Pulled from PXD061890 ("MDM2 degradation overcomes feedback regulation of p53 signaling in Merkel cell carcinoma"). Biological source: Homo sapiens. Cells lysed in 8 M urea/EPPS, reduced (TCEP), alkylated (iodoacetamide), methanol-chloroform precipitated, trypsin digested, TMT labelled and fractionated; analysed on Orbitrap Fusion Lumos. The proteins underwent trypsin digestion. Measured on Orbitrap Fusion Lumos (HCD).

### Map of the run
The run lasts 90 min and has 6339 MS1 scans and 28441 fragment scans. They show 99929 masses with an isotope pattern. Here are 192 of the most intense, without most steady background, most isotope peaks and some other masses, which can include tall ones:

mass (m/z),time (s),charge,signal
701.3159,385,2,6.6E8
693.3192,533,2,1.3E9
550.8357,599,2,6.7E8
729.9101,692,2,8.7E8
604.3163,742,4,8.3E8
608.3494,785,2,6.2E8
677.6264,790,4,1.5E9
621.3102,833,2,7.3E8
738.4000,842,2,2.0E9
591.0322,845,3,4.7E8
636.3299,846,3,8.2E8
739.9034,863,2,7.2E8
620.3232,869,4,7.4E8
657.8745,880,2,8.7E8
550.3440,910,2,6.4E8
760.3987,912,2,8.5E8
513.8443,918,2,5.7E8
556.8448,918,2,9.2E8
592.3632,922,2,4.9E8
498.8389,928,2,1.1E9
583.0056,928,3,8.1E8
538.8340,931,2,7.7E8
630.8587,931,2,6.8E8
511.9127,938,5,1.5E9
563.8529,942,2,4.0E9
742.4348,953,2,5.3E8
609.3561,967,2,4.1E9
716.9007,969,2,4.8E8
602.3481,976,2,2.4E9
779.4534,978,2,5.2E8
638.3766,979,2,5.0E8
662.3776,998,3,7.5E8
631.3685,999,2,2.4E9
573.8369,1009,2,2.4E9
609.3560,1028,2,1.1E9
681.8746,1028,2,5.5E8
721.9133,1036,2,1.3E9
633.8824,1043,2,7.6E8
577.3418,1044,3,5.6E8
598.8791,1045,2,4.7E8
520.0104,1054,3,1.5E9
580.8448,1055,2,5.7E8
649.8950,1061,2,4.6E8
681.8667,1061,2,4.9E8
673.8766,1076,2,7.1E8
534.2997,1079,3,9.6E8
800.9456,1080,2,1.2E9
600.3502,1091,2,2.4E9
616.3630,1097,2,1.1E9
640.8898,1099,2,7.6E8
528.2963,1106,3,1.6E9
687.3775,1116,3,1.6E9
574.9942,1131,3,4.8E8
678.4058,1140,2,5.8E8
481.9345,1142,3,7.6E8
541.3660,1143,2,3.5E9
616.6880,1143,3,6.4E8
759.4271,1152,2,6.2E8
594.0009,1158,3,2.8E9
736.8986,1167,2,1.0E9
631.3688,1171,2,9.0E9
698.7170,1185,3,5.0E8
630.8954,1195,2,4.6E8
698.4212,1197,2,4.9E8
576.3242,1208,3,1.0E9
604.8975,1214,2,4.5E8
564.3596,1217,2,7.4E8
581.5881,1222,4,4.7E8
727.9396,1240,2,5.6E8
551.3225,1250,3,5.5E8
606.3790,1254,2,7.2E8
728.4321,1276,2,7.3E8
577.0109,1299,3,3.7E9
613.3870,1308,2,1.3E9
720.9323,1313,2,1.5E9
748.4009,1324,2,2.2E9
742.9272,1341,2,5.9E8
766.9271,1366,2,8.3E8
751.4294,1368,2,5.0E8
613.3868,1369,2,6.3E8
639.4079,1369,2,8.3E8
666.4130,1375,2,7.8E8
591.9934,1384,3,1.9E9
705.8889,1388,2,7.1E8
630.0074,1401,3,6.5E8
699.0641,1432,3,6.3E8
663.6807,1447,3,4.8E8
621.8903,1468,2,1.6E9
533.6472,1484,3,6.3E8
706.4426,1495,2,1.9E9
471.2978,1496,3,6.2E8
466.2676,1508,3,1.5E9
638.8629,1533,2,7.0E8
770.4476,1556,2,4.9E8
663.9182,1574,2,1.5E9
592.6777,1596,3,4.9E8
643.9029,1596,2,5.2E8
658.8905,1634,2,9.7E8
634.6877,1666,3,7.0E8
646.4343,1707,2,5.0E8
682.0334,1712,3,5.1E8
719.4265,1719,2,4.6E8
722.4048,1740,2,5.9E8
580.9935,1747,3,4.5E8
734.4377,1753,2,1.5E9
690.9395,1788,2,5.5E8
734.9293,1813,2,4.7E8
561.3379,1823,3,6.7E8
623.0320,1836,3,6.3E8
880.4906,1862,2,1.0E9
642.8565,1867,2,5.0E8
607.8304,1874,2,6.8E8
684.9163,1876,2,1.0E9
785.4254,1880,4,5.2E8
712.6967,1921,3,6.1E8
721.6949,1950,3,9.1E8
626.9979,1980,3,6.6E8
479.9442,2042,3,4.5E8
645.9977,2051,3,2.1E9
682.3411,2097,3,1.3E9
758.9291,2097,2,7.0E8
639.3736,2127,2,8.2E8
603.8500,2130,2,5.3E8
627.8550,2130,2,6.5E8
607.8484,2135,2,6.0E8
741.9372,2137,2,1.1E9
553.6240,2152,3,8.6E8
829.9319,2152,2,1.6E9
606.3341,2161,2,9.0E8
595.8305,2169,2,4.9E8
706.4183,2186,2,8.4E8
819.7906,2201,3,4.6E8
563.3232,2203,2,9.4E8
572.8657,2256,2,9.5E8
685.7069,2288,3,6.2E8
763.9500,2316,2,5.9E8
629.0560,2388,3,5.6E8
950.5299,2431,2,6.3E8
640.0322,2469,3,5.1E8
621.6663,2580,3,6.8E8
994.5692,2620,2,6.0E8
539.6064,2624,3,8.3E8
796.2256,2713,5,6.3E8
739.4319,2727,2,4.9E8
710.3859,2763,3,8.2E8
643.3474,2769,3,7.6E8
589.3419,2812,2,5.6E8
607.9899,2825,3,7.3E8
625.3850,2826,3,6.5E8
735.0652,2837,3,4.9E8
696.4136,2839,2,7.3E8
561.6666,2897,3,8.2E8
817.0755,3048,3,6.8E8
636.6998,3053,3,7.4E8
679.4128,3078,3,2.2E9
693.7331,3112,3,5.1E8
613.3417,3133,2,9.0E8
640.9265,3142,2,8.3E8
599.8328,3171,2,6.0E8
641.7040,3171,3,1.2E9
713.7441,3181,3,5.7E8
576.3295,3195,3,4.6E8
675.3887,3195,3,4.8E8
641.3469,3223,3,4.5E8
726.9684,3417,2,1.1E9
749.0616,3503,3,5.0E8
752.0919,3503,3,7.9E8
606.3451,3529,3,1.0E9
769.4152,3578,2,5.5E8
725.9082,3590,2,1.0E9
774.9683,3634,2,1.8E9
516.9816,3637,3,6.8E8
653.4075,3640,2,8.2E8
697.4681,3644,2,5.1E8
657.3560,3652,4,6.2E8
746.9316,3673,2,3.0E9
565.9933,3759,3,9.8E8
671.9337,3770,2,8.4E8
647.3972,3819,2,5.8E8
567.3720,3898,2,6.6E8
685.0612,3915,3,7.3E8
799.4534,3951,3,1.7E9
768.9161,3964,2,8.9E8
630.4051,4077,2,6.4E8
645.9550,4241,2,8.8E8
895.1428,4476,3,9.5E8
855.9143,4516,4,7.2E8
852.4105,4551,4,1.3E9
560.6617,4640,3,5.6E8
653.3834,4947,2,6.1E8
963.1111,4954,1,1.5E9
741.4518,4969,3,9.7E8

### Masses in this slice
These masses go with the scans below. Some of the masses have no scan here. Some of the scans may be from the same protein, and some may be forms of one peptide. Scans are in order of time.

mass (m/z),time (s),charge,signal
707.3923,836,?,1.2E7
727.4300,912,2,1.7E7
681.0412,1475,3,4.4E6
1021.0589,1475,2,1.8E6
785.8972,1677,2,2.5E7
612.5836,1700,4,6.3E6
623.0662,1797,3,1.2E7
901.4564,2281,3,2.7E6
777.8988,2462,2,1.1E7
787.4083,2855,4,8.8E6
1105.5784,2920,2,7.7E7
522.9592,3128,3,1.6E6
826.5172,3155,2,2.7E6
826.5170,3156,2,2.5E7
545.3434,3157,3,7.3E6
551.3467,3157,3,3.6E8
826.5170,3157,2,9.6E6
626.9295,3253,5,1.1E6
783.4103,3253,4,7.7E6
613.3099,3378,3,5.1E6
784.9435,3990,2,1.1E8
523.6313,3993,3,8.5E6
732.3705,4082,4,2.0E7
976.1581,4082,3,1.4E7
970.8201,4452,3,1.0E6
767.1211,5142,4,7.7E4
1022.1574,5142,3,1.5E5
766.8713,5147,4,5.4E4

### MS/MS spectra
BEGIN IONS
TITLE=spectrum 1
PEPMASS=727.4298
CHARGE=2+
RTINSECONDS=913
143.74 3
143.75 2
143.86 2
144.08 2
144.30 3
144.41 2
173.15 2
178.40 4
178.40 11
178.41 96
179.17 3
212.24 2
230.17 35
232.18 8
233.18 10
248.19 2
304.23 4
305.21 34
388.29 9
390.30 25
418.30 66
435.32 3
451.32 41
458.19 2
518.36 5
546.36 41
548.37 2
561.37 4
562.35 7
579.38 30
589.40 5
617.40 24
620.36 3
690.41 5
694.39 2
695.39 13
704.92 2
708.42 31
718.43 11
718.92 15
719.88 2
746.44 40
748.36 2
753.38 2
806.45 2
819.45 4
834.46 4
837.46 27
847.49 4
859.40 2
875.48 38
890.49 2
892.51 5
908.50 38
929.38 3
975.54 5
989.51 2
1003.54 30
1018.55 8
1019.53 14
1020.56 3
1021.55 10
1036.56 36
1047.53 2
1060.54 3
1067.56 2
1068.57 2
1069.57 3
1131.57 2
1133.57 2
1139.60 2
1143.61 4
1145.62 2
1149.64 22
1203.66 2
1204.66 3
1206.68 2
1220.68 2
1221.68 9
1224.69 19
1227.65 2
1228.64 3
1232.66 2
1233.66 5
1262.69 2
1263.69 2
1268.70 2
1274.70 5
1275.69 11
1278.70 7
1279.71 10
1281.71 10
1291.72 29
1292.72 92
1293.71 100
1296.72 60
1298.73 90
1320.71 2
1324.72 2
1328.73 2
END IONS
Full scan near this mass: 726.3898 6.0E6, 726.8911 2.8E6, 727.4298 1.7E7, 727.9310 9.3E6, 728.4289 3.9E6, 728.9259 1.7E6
Matches:
#1 (+304.21)-LQAEEQK(+304.21) [0.99]
What each peak is:
m/z 305.21: tag ion
m/z 390.30: a1
m/z 418.30: b1
m/z 451.32: y1
m/z 458.19: internal QAEE
m/z 518.36: a2
m/z 546.36: b2
m/z 561.37: y2-H2O
m/z 562.35: y2-NH3
m/z 579.38: y2
m/z 589.40: a3
m/z 617.40: b3
m/z 690.41: y3-H2O
m/z 708.42: y3
m/z 718.43: precursor-H2O++
m/z 718.92: precursor-NH3++
m/z 746.44: b4
m/z 819.45: y4-H2O
m/z 837.46: y4
m/z 847.49: a5
m/z 875.48: b5
m/z 890.49: y5-H2O
m/z 908.50: y5
m/z 975.54: a6
m/z 1003.54: b6
m/z 1018.55: y6-H2O
m/z 1019.53: y6-NH3
m/z 1036.56: y6

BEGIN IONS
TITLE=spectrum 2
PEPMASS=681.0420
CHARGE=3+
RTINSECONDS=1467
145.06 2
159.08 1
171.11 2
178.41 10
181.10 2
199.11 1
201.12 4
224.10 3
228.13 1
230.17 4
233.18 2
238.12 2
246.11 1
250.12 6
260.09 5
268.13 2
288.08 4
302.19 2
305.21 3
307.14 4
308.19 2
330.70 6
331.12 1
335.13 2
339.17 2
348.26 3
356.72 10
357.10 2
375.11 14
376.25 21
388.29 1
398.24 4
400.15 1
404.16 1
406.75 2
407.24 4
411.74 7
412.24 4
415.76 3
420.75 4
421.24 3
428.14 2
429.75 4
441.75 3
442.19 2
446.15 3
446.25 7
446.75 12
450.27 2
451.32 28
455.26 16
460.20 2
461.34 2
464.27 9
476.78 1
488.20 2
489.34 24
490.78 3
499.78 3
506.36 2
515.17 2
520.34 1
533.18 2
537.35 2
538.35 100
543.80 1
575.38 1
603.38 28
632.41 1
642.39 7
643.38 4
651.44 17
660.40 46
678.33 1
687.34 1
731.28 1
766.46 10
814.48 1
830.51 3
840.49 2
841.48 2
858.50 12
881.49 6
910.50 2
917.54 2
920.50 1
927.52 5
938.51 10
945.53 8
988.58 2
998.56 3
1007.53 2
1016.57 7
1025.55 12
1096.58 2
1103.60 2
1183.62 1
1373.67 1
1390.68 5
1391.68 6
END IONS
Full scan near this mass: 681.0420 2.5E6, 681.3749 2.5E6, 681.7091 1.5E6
Matches:
#1 (+304.21)-AINGPTSASGDDISK(+304.21) [0.99]
What each peak is:
m/z 145.06: internal SG
m/z 159.08: internal SA
m/z 171.11: internal PT-CO
m/z 181.10: internal PT-H2O
m/z 199.11: internal PT
m/z 201.12: internal IS
m/z 228.13: internal IN
m/z 246.11: internal SAS
m/z 260.09: internal SGD
m/z 288.08: internal GDD
m/z 305.21: tag ion
m/z 331.12: internal ASGD
m/z 348.26: a1
m/z 375.11: internal SGDD
m/z 376.25: b1
m/z 451.32: y1
m/z 461.34: a2
m/z 489.34: b2
m/z 520.34: y2-H2O
m/z 538.35: y2
m/z 575.38: a3
m/z 603.38: b3
m/z 632.41: a4
m/z 642.39: b4-H2O
m/z 643.38: b4-NH3
m/z 651.44: y3
m/z 660.40: b4
m/z 766.46: y4
m/z 830.51: a6
m/z 840.49: b6-H2O
m/z 841.48: b6-NH3
m/z 858.50: b6
m/z 881.49: y5
m/z 917.54: a7
m/z 920.50: y6-H2O
m/z 927.52: b7-H2O
m/z 938.51: y6
m/z 945.53: b7
m/z 988.58: a8
m/z 998.56: b8-H2O
m/z 1007.53: y7-H2O
m/z 1016.57: b8
m/z 1025.55: y7
m/z 1096.58: y8
m/z 1103.60: b9
m/z 1183.62: y9
m/z 1390.68: b12
m/z 1391.68: b12 M+1

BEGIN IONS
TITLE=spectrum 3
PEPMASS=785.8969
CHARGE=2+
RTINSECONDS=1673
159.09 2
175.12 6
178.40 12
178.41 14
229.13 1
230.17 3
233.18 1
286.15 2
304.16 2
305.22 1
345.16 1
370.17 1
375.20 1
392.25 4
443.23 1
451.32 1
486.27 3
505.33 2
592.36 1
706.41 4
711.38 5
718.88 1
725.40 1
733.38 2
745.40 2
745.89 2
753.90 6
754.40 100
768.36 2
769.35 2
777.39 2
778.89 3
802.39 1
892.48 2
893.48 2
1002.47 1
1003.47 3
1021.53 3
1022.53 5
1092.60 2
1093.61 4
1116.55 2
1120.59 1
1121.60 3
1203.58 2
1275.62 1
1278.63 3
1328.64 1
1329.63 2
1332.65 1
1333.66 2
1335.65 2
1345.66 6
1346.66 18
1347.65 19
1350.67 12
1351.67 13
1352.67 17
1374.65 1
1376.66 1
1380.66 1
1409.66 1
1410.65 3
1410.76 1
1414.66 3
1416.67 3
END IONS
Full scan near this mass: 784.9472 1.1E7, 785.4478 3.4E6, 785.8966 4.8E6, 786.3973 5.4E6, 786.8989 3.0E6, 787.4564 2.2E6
Matches:
#1 (+304.21)-SISNWEVM(+15.99)ER [0.90]
What each peak is:
m/z 159.09: immonium W
m/z 175.12: y1
m/z 286.15: y2-H2O
m/z 304.16: y2
m/z 305.22: tag ion
m/z 392.25: b1
m/z 486.27: y4-CH4SO
m/z 505.33: b2
m/z 592.36: b3
m/z 706.41: b4
m/z 753.90: precursor-CH4SO++
m/z 892.48: b5
m/z 893.48: b5 M+1
m/z 1002.47: y8-CH4SO
m/z 1021.53: b6
m/z 1092.60: a7
m/z 1120.59: b7

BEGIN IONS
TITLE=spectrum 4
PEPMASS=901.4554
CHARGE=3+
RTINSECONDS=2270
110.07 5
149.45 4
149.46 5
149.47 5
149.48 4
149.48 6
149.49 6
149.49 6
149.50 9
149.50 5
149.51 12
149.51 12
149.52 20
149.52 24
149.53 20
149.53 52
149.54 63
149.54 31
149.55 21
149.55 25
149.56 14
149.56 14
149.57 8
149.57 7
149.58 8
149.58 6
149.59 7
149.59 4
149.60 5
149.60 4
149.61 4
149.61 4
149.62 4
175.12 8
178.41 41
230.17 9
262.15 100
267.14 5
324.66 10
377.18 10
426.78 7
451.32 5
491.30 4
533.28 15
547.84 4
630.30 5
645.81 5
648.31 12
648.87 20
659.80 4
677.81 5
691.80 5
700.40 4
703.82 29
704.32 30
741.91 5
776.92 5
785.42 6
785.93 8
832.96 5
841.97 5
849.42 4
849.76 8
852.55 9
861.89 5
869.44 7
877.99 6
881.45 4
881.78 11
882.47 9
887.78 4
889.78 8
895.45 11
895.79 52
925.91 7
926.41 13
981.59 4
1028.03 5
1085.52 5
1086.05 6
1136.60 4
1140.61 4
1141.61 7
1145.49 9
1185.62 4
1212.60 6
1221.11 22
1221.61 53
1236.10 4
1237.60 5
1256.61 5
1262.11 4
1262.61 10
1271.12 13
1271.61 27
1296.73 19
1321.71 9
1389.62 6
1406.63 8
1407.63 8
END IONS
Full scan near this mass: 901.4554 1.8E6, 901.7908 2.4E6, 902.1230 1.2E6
Matches:
#1 (+304.21)-K(+304.21)DELSDWSLAGEDDRDSR [0.99]
What each peak is:
m/z 175.12: y1
m/z 262.15: y2
m/z 267.14: y4++
m/z 324.66: y5++
m/z 377.18: y3
m/z 426.78: b2++
m/z 491.30: b3++
m/z 533.28: y4
m/z 547.84: b4++
m/z 630.30: y5-H2O
m/z 648.31: y5
m/z 648.87: b6++
m/z 703.82: y12++
m/z 704.32: y12++ M+1
m/z 741.91: b7++
m/z 785.42: b8++
m/z 785.93: b8++ M+1
m/z 832.96: b9-H2O++
m/z 841.97: b9++
m/z 852.55: b2
m/z 895.45: precursor-H2O+++
m/z 895.79: precursor-NH3+++
m/z 925.91: y16++
m/z 926.41: y16++ M+1
m/z 981.59: b3
m/z 1028.03: b13++
m/z 1212.60: b16-NH3++
m/z 1221.11: b16++
m/z 1221.61: b16++ M+1
m/z 1296.73: b6
m/z 1389.62: y12-NH3
m/z 1406.63: y12
m/z 1407.63: y12 M+1

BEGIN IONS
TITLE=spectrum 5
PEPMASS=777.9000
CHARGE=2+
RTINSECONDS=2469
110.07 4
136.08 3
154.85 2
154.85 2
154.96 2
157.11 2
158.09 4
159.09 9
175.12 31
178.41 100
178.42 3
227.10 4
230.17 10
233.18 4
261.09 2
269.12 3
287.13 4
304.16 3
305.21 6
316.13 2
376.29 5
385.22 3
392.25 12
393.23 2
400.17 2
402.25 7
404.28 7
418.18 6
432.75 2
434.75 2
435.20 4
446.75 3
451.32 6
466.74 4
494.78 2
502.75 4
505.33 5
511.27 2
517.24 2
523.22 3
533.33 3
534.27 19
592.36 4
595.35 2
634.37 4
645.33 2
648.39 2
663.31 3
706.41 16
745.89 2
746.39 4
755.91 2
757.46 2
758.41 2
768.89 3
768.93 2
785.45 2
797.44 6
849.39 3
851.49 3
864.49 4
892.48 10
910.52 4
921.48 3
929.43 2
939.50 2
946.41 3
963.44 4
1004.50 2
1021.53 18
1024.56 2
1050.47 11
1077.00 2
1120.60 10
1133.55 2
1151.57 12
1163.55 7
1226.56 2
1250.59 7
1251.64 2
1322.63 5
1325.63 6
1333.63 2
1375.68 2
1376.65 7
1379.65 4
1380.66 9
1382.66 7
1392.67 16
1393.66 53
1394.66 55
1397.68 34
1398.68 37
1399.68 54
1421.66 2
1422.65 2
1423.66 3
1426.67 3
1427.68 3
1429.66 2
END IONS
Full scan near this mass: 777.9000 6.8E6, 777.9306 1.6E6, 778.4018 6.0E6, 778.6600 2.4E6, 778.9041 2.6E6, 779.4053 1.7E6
Against scan 3, the neutral mass is about 15.99 Da lighter. Shared peaks include that scan's b2, b3, b4, b5, b6, b7, y1 and y2.
Matches:
#1 (+304.21)-SISNWEVMER [0.99]
What each peak is:
m/z 157.11: y1-H2O
m/z 158.09: y1-NH3
m/z 159.09: immonium W
m/z 175.12: y1
m/z 287.13: y2-NH3
m/z 304.16: y2
m/z 305.21: tag ion
m/z 392.25: b1
m/z 418.18: y3-NH3
m/z 435.20: y3
m/z 505.33: b2
m/z 517.24: y4-NH3
m/z 534.27: y4
m/z 592.36: b3
m/z 663.31: y5
m/z 706.41: b4
m/z 768.89: precursor-H2O++
m/z 849.39: y6
m/z 864.49: a5
m/z 892.48: b5
m/z 946.41: y7-NH3
m/z 963.44: y7
m/z 1004.50: b6-NH3
m/z 1021.53: b6
m/z 1050.47: y8
m/z 1120.60: b7
m/z 1163.55: y9
m/z 1251.64: b8

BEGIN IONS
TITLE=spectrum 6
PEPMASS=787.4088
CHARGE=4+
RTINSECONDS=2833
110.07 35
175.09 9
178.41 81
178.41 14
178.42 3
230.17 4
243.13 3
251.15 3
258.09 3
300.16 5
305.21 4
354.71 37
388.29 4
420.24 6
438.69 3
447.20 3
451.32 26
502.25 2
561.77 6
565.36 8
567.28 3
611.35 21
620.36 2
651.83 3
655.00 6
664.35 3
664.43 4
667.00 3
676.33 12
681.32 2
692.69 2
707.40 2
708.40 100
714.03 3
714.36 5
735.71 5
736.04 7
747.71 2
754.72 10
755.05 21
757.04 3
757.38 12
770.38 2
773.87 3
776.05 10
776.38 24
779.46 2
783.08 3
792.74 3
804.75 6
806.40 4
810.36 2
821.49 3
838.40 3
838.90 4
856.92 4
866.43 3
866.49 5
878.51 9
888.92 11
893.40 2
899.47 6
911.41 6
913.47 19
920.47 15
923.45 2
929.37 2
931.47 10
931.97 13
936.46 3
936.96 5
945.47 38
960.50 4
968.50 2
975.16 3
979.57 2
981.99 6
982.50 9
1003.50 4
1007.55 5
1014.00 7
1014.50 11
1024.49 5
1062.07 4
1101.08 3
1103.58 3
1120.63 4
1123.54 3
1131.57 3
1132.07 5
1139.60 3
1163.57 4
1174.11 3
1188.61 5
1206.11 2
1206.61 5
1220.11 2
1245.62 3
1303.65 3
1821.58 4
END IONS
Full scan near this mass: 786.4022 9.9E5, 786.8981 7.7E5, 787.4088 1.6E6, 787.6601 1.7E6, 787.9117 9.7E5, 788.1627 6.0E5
Matches:
#1 (+304.21)-DM(+15.99)NETLPGERPDTIHLEGLPC(+57.02)K(+304.21) [0.99]
What each peak is:
m/z 110.07: immonium H
m/z 243.13: internal LE
m/z 251.15: internal IH
m/z 258.09: internal PC(+57.02)
m/z 300.16: internal LEG
m/z 305.21: tag ion
m/z 354.71: y3++
m/z 420.24: b1
m/z 451.32: y1
m/z 567.28: b2
m/z 611.35: y2
m/z 676.33: b15+++
m/z 681.32: b3
m/z 708.40: y3
m/z 714.03: b16+++
m/z 714.36: b16+++ M+1
m/z 757.04: b17+++
m/z 776.05: b18+++
m/z 776.38: b18+++ M+1
m/z 810.36: b4
m/z 821.49: y4
m/z 838.40: b12++
m/z 838.90: b12++ M+1
m/z 878.51: y5
m/z 888.92: b13++
m/z 893.40: b5-H2O
m/z 911.41: b5
m/z 936.46: b14-H2O++
m/z 936.96: b14-NH3++
m/z 945.47: b14++
m/z 960.50: b6-CH4SO
m/z 1007.55: y6
m/z 1014.00: b15++
m/z 1014.50: b15++ M+1
m/z 1024.49: b6
m/z 1062.07: y16++
m/z 1120.63: y7
m/z 1163.57: b18++
m/z 1220.11: b19++

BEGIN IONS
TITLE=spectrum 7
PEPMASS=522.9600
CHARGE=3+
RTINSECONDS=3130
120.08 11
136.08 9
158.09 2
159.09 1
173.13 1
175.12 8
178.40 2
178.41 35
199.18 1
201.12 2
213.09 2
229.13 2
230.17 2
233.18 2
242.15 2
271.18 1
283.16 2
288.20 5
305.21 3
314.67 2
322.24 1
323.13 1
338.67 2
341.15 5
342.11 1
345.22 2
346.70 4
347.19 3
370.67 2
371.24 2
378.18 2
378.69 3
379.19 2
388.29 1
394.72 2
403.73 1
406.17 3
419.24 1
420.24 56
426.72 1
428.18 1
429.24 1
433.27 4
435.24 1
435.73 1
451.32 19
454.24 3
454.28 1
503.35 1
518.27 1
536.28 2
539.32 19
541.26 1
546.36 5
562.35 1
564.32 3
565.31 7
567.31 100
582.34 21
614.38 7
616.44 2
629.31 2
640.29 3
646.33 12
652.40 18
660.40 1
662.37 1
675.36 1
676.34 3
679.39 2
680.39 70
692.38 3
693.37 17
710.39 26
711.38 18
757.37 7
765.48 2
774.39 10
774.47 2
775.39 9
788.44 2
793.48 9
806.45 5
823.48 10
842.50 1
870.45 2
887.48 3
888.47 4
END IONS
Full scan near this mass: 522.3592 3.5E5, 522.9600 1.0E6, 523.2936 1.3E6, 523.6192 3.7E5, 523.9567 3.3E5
Matches:
#1 (+304.21)-DFLLQQT(-18.01)M(+15.99)LR [0.85]
What each peak is:
m/z 120.08: immonium F
m/z 158.09: y1-NH3
m/z 175.12: y1
m/z 242.15: internal LQ
m/z 271.18: y2-NH3
m/z 288.20: y2
m/z 305.21: tag ion
m/z 314.67: y5-H2O++
m/z 371.24: y3-CH4SO
m/z 378.69: y6-H2O++
m/z 379.19: y6-NH3++
m/z 420.24: b1
m/z 435.24: y3
m/z 435.73: y7-NH3++
m/z 454.28: y4-CH4SO
m/z 518.27: y4
m/z 539.32: a2
m/z 565.31: y9-H2O++
m/z 567.31: b2
m/z 582.34: y5-CH4SO
m/z 629.31: y5-NH3
m/z 646.33: y5
m/z 652.40: a3
m/z 680.39: b3
m/z 710.39: y6-CH4SO
m/z 757.37: y6-NH3
m/z 765.48: a4
m/z 774.39: y6
m/z 793.48: b4
m/z 823.48: y7-CH4SO
m/z 870.45: y7-NH3
m/z 887.48: y7

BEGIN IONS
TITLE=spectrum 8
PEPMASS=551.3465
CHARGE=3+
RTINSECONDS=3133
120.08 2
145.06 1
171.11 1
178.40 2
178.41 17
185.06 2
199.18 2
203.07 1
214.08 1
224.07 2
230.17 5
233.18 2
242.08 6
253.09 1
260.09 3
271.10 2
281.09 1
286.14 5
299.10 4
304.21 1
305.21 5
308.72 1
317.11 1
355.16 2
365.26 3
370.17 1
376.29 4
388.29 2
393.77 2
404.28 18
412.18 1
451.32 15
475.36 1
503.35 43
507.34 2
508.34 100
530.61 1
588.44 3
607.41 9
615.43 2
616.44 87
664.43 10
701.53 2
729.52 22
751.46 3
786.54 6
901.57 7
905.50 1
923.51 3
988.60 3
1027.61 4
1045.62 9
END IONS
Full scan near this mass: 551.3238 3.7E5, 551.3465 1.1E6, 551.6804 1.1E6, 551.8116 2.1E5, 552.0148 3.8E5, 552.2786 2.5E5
Matches:
#1 (+304.21)-VVLIGDSGVGK(+304.21) [0.98]
What each peak is:
m/z 145.06: internal SG
m/z 171.11: internal IG
m/z 185.06: internal DS-H2O
m/z 203.07: internal DS
m/z 242.08: internal GDS-H2O
m/z 260.09: internal GDS
m/z 286.14: internal IGD
m/z 304.21: y3++
m/z 305.21: tag ion
m/z 317.11: internal GDSG
m/z 376.29: a1
m/z 404.28: b1
m/z 451.32: y1
m/z 475.36: a2
m/z 503.35: b2
m/z 508.34: y2
m/z 588.44: a3
m/z 607.41: y3
m/z 616.44: b3
m/z 664.43: y4
m/z 701.53: a4
m/z 729.52: b4
m/z 751.46: y5
m/z 786.54: b5
m/z 901.57: b6
m/z 905.50: y7-H2O
m/z 923.51: y7
m/z 988.60: b7
m/z 1027.61: b8-H2O
m/z 1045.62: b8

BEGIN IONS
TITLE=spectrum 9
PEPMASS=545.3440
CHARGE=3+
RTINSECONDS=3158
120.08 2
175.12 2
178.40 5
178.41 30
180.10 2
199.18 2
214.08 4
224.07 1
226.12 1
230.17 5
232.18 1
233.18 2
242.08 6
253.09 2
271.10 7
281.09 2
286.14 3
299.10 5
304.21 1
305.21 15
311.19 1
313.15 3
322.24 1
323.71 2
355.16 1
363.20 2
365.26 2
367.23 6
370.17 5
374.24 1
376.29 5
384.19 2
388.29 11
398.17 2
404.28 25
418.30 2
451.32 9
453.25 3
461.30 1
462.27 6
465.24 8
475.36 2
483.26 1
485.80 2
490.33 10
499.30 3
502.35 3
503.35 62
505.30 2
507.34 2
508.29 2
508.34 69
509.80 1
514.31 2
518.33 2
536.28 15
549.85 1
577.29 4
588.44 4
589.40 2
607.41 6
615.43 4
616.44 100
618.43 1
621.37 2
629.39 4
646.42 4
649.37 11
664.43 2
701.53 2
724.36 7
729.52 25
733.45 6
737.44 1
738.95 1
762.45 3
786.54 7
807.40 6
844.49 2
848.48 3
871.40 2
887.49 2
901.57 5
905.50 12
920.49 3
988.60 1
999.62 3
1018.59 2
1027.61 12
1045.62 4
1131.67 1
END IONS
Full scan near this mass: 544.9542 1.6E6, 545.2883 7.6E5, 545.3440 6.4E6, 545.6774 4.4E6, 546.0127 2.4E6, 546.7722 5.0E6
Matches: no peptide assigned

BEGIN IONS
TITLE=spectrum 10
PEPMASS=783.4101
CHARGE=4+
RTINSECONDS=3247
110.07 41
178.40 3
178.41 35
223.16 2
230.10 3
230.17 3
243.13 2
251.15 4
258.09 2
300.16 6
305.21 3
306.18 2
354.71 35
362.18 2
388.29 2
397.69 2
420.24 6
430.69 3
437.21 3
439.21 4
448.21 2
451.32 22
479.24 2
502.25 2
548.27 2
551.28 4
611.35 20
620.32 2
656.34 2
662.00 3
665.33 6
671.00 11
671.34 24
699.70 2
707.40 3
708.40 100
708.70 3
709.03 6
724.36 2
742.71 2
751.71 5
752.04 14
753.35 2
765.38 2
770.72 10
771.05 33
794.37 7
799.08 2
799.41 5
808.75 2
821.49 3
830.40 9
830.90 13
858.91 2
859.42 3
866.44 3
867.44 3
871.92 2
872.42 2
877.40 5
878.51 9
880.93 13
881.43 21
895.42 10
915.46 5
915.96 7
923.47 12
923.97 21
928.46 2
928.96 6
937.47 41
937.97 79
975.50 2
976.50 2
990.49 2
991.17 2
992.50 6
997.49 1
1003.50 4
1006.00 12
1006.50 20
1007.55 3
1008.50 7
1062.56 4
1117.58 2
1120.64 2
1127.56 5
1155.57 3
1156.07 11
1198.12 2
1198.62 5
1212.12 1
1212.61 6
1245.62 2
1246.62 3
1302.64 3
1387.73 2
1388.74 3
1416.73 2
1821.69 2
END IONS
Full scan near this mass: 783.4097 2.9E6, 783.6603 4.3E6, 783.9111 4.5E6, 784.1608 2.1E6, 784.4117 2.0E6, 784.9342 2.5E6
Against scan 6, the neutral mass is about 15.99 Da lighter. Recurring here: that scan's y1, y2, y3, y3++, y4, y5, y6 and y7. Moved by the same mass: that scan's b2 to 551.28, b3 to 665.33, b4 to 794.37, b5 to 895.42, b6 to 1008.50.
Matches:
#1 (+304.21)-DMNETLPGERPDTIHLEGLPC(+57.02)K(+304.21) [0.99]
What each peak is:
m/z 110.07: immonium H
m/z 223.16: internal IH-CO
m/z 230.10: internal PC(+57.02)-CO
m/z 243.13: internal LE
m/z 251.15: internal IH
m/z 258.09: internal PC(+57.02)
m/z 300.16: internal LEG
m/z 305.21: tag ion
m/z 306.18: y2++
m/z 354.71: y3++
m/z 420.24: b1
m/z 437.21: internal HLEG
m/z 451.32: y1
m/z 551.28: b2
m/z 611.35: y2
m/z 665.33: b3
m/z 671.00: b15+++
m/z 671.34: b15+++ M+1
m/z 708.40: y3
m/z 708.70: b16+++
m/z 709.03: b16+++ M+1
m/z 724.36: b10++
m/z 751.71: b17+++
m/z 770.72: b18+++
m/z 794.37: b4
m/z 821.49: y4
m/z 830.40: b12++
m/z 830.90: b12++ M+1
m/z 871.92: b13-H2O++
m/z 872.42: b13-H2O++ M+1
m/z 877.40: b5-H2O
m/z 878.51: y5
m/z 880.93: b13++
m/z 881.43: b13++ M+1
m/z 895.42: b5
m/z 928.46: b14-H2O++
m/z 928.96: b14-NH3++
m/z 937.47: b14++
m/z 937.97: b14++ M+1
m/z 990.49: b6-H2O
m/z 997.49: b15-NH3++
m/z 1006.00: b15++
m/z 1006.50: b15++ M+1
m/z 1007.55: y6
m/z 1008.50: b6
m/z 1120.64: y7
m/z 1155.57: b18++
m/z 1212.12: b19++

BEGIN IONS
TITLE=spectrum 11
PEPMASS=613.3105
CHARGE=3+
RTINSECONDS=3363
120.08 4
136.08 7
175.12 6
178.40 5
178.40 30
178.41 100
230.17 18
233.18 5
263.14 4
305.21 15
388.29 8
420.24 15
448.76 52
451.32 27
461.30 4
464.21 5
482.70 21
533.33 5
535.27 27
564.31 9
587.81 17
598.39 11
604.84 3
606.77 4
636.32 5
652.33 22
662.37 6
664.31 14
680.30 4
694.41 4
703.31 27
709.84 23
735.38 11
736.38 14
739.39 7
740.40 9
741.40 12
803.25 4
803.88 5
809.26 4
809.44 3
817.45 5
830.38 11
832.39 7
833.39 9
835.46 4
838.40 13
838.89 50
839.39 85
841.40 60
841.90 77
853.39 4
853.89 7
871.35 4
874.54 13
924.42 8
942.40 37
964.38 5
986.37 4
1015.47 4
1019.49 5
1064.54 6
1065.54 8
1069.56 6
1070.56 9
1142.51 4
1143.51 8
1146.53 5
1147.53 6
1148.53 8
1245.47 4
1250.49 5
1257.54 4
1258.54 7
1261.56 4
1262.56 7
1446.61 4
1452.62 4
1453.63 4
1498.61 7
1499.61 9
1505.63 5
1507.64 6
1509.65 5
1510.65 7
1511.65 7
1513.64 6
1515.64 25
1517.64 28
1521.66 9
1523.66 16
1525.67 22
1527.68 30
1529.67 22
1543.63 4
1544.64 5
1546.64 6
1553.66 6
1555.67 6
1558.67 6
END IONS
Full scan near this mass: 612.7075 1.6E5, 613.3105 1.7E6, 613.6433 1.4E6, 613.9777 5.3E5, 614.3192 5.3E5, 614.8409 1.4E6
Matches:
#1 (+304.21)-DDEYDYLFK(+304.21) + a sodium ion in place of a proton (+21.982 Da) (site open) [0.40]
What each peak is:
m/z 120.08: immonium F
m/z 136.08: immonium Y
m/z 305.21: tag ion
m/z 420.24: b1
m/z 451.32: y1
m/z 535.27: b2
m/z 587.81: y6++
m/z 598.39: y2
m/z 636.32: a3
m/z 652.33: y7++
m/z 664.31: b3
m/z 709.84: y8++
m/z 874.54: y4
m/z 964.38: b5

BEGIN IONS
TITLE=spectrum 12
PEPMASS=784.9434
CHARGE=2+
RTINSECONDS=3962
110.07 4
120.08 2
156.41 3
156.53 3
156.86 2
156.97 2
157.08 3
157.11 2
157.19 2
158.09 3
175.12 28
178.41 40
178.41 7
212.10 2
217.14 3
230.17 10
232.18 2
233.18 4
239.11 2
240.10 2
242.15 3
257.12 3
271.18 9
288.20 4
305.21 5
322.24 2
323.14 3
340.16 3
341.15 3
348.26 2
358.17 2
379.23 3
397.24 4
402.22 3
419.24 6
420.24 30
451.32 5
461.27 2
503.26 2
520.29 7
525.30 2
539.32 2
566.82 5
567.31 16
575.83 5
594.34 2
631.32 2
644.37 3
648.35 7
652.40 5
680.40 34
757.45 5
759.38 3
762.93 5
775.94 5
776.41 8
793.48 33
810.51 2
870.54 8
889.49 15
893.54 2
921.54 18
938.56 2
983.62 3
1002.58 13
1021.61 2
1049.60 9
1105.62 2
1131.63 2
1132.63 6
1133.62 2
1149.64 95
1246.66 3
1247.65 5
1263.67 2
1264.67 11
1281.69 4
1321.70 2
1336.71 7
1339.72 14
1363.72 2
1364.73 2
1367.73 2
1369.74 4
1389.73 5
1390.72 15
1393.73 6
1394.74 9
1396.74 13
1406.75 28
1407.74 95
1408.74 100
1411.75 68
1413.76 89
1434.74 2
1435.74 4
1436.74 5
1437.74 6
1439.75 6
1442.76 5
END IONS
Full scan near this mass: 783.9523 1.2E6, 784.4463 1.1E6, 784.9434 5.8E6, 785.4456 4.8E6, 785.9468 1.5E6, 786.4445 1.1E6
Compared with scan 7, this peptide measures about 2.01 Da heavier. The peaks in common include that scan's b1, b2, b3, b4, y1 and y2. Moved by the same mass: scan 7's y4 to 520.29, y5 to 648.35, y6 to 776.41, y7 to 889.49.
Matches:
#1 (+304.21)-DFLLQQTMLR [0.99]
What each peak is:
m/z 120.08: immonium F
m/z 157.11: y1-H2O
m/z 158.09: y1-NH3
m/z 175.12: y1
m/z 271.18: y2-NH3
m/z 288.20: y2
m/z 305.21: tag ion
m/z 340.16: internal QQT-H2O
m/z 358.17: internal QQT
m/z 402.22: y3-NH3
m/z 419.24: y3
m/z 420.24: b1
m/z 503.26: y4-NH3
m/z 520.29: y4
m/z 539.32: a2
m/z 567.31: b2
m/z 631.32: y5-NH3
m/z 648.35: y5
m/z 652.40: a3
m/z 680.40: b3
m/z 759.38: y6-NH3
m/z 775.94: precursor-H2O++
m/z 776.41: y6
m/z 793.48: b4
m/z 889.49: y7
m/z 893.54: a5
m/z 921.54: b5
m/z 1002.58: y8
m/z 1021.61: a6
m/z 1049.60: b6
m/z 1131.63: y9-H2O
m/z 1132.63: b7-H2O
m/z 1133.62: b7-NH3
m/z 1149.64: y9
m/z 1263.67: b8-H2O
m/z 1281.69: b8

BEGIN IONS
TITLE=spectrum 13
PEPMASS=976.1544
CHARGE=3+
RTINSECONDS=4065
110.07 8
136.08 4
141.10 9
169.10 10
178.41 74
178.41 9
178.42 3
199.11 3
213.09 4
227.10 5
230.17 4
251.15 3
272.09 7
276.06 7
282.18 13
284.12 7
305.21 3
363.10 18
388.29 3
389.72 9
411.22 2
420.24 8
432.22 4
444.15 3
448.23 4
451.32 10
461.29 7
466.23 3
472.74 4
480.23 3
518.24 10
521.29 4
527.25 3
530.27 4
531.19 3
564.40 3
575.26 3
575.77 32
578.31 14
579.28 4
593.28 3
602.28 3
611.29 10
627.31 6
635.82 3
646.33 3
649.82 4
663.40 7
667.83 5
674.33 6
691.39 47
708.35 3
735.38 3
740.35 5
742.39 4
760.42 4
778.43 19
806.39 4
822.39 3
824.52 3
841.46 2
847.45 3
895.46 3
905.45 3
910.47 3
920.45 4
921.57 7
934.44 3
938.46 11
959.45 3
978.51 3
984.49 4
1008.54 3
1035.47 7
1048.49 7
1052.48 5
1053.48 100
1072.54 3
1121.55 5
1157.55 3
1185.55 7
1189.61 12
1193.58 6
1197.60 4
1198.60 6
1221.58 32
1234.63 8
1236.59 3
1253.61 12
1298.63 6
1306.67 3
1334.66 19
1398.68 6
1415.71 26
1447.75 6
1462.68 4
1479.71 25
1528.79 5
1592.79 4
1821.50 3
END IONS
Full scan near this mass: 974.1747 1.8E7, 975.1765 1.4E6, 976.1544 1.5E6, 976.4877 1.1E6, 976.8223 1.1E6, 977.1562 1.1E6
Matches:
#1 (+304.21)-DTGISC(+57.02)DPALLPEPNHVM(+15.99)LNHLY [0.99]
What each peak is:
m/z 110.07: immonium H
m/z 136.08: immonium Y
m/z 141.10: internal PA-CO
m/z 169.10: internal PA
m/z 199.11: internal PE-CO
m/z 213.09: internal DP
m/z 227.10: internal PE
m/z 251.15: internal HL
m/z 276.06: internal C(+57.02)D
m/z 282.18: internal PAL
m/z 284.12: internal DPA
m/z 305.21: tag ion
m/z 363.10: internal SC(+57.02)D
m/z 420.24: b1
m/z 432.22: y3
m/z 444.15: internal C(+57.02)DPA
m/z 448.23: internal PNHV
m/z 521.29: b2
m/z 575.26: internal PEPNH
m/z 578.31: b3
m/z 627.31: y10++
m/z 663.40: a4
m/z 674.33: internal PEPNHV
m/z 691.39: b4
m/z 708.35: y12-CH4SO++
m/z 740.35: y12++
m/z 742.39: y6-CH4SO
m/z 760.42: b5-H2O
m/z 778.43: b5
m/z 806.39: y6
m/z 841.46: y7-CH4SO
m/z 905.45: y7
m/z 910.47: a6
m/z 920.45: b6-H2O
m/z 938.46: b6
m/z 978.51: y8-CH4SO
m/z 1035.47: b7-H2O
m/z 1053.48: b7
m/z 1189.61: y10-CH4SO
m/z 1193.58: a9
m/z 1221.58: b9
m/z 1236.59: y10-NH3
m/z 1253.61: y10
m/z 1306.67: a10
m/z 1334.66: b10
m/z 1415.71: y12-CH4SO
m/z 1447.75: b11
m/z 1462.68: y12-NH3
m/z 1479.71: y12
m/z 1528.79: y13-CH4SO
m/z 1592.79: y13

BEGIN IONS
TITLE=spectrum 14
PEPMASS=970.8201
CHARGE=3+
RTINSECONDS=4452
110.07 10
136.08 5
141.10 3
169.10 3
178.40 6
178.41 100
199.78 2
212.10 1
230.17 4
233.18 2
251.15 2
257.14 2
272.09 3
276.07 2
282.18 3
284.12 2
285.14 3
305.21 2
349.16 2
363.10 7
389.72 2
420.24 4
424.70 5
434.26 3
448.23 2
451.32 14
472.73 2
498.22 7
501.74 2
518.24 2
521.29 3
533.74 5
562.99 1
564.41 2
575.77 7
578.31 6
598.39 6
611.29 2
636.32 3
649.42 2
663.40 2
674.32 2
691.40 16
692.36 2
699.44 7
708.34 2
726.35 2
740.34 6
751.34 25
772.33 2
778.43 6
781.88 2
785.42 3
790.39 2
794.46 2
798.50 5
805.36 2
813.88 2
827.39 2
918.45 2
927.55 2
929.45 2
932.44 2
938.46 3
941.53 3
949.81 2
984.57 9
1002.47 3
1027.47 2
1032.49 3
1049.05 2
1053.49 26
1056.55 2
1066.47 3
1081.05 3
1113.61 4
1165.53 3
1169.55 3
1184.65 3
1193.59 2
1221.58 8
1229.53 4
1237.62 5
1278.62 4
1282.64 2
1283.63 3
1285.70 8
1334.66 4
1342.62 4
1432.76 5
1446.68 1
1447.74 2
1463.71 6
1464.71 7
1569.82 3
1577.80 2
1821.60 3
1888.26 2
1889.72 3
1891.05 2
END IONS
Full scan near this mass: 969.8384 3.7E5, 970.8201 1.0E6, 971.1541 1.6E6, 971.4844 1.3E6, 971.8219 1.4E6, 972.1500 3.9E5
Compared with scan 13, the neutral mass is about 16.00 Da lighter. The peaks in common include that scan's b3, b4, b5, b6, b7, b9, b10 and b11. Moved by the same mass: scan 13's y6 to 790.39, y10 to 1237.62, y12 to 1463.71.
Matches:
#1 (+304.21)-DTGISC(+57.02)DPALLPEPNHVMLNHLY [0.99]
What each peak is:
m/z 110.07: immonium H
m/z 136.08: immonium Y
m/z 282.18: internal PAL
m/z 284.12: internal DPA
m/z 305.21: tag ion
m/z 349.16: internal PNH
m/z 363.10: internal SC(+57.02)D
m/z 420.24: b1
m/z 448.23: internal PNHV
m/z 521.29: b2
m/z 578.31: b3
m/z 663.40: a4
m/z 674.32: internal PEPNHV
m/z 691.40: b4
m/z 692.36: internal PNHVML
m/z 778.43: b5
m/z 790.39: y6
m/z 938.46: b6
m/z 1053.49: b7
m/z 1193.59: a9
m/z 1221.58: b9
m/z 1237.62: y10
m/z 1334.66: b10
m/z 1446.68: y12-NH3
m/z 1447.74: b11
m/z 1463.71: y12
m/z 1464.71: y12 M+1

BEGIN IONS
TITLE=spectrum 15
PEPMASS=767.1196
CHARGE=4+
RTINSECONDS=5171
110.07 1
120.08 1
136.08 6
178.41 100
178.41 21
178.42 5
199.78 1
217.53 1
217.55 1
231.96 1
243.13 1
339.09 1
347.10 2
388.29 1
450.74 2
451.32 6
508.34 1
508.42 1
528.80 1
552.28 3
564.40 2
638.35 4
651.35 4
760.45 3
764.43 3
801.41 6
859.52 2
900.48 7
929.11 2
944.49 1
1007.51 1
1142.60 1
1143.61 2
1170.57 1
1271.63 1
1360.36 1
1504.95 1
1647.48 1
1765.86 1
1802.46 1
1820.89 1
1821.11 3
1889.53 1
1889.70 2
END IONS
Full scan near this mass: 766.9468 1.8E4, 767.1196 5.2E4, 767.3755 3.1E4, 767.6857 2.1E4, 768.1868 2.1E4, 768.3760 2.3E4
Matches:
#1 (+304.21)-GEFYVIEYAAC(+57.02)DATYNEIVTFER isolated at M+1 [0.90]
What each peak is:
m/z 120.08: immonium F
m/z 136.08: immonium Y
m/z 552.28: y4
m/z 638.35: b3
m/z 651.35: y5
m/z 764.43: y6
m/z 801.41: b4
m/z 900.48: b5
m/z 1007.51: y8
m/z 1142.60: b7
m/z 1143.61: b7 M+1
m/z 1170.57: y9
m/z 1271.63: y10

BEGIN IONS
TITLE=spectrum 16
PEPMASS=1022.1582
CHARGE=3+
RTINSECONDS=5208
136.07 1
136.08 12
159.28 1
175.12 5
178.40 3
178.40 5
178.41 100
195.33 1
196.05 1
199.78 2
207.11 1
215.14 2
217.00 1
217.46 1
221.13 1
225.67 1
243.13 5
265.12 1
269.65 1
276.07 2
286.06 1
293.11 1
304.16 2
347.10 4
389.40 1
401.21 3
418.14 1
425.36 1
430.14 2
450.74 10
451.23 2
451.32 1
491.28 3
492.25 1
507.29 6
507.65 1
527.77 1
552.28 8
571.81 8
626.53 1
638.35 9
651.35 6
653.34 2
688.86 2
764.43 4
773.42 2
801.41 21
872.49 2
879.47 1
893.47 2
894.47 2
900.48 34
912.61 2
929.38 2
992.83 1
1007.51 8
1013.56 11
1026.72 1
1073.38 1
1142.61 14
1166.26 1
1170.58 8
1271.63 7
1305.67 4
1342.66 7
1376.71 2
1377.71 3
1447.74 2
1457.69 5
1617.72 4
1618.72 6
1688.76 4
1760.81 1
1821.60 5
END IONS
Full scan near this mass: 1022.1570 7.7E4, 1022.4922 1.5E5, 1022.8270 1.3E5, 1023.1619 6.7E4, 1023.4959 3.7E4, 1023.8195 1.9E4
Matches:
#1 (+304.21)-GEFYVIEYAAC(+57.02)DATYNEIVTFER [0.99]
What each peak is:
m/z 136.08: immonium Y
m/z 175.12: y1
m/z 215.14: internal IE-CO
m/z 243.13: internal IE
m/z 265.12: internal TY
m/z 276.07: internal C(+57.02)D
m/z 293.11: internal EY
m/z 304.16: y2
m/z 347.10: internal AC(+57.02)D
m/z 418.14: internal AAC(+57.02)D
m/z 451.23: y3
m/z 491.28: b2
m/z 552.28: y4
m/z 638.35: b3
m/z 651.35: y5
m/z 764.43: y6
m/z 773.42: a4
m/z 801.41: b4
m/z 872.49: a5
m/z 893.47: y7
m/z 894.47: y7 M+1
m/z 900.48: b5
m/z 1007.51: y8
m/z 1013.56: b6
m/z 1142.61: b7
m/z 1170.58: y9
m/z 1271.63: y10
m/z 1305.67: b8
m/z 1342.66: y11
m/z 1376.71: b9
m/z 1377.71: b9 M+1
m/z 1447.74: b10
m/z 1457.69: y12
m/z 1617.72: y13
m/z 1618.72: y13 M+1
m/z 1688.76: y14

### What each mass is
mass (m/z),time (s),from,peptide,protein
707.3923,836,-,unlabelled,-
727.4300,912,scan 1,(+304.21)-LQAEEQK(+304.21),AKAP17A
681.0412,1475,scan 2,(+304.21)-AINGPTSASGDDISK(+304.21),FXR1
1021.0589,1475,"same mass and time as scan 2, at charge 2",(+304.21)-AINGPTSASGDDISK(+304.21),FXR1
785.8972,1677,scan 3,(+304.21)-SISNWEVM(+15.99)ER,AKAP17A
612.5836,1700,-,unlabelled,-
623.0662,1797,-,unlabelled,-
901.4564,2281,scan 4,(+304.21)-K(+304.21)DELSDWSLAGEDDRDSR,FXR1
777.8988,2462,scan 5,(+304.21)-SISNWEVMER,AKAP17A
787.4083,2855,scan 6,(+304.21)-DM(+15.99)NETLPGERPDTIHLEGLPC(+57.02)K(+304.21),AKAP17A
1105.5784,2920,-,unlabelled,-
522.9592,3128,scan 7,(+304.21)-DFLLQQT(-18.01)M(+15.99)LR,GLO1
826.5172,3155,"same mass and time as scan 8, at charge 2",(+304.21)-VVLIGDSGVGK(+304.21),RAB11B (or a close relative)
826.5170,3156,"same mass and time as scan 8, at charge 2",(+304.21)-VVLIGDSGVGK(+304.21),RAB11B (or a close relative)
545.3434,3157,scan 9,unlabelled,-
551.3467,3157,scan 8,(+304.21)-VVLIGDSGVGK(+304.21),RAB11B (or a close relative)
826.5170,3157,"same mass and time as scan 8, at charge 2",(+304.21)-VVLIGDSGVGK(+304.21),RAB11B (or a close relative)
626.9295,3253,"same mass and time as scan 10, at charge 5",(+304.21)-DMNETLPGERPDTIHLEGLPC(+57.02)K(+304.21),AKAP17A
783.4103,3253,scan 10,(+304.21)-DMNETLPGERPDTIHLEGLPC(+57.02)K(+304.21),AKAP17A
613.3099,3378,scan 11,"(+304.21)-DDEYDYLFK(+304.21), carrying a sodium ion in place of a proton (+21.982 Da) at an undetermined site (only a guess)","RAB11B (or a close relative), if the peptide is right"
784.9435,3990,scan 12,(+304.21)-DFLLQQTMLR,GLO1
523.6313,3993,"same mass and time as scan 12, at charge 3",(+304.21)-DFLLQQTMLR,GLO1
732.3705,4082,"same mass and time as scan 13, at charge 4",(+304.21)-DTGISC(+57.02)DPALLPEPNHVM(+15.99)LNHLY,PRKAB1
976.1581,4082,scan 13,(+304.21)-DTGISC(+57.02)DPALLPEPNHVM(+15.99)LNHLY,PRKAB1
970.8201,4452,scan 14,(+304.21)-DTGISC(+57.02)DPALLPEPNHVMLNHLY,PRKAB1
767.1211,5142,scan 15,(+304.21)-GEFYVIEYAAC(+57.02)DATYNEIVTFER isolated at M+1,FXR1
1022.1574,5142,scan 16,(+304.21)-GEFYVIEYAAC(+57.02)DATYNEIVTFER,FXR1
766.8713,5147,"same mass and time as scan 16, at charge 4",(+304.21)-GEFYVIEYAAC(+57.02)DATYNEIVTFER,FXR1

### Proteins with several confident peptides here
- Scans 1, 3, 5, 6 and 10: 3 peptides of A-kinase anchor protein 17A (AKAP17A, Q02040). These scans cover residues 45-54, 136-157 and 344-350 of its 695 residues.
- Scans 2, 4, 15 and 16: 3 peptides of RNA-binding protein FXR1 (FXR1, P51114). These scans cover residues 89-111, 416-433 and 579-593 of its 621 residues.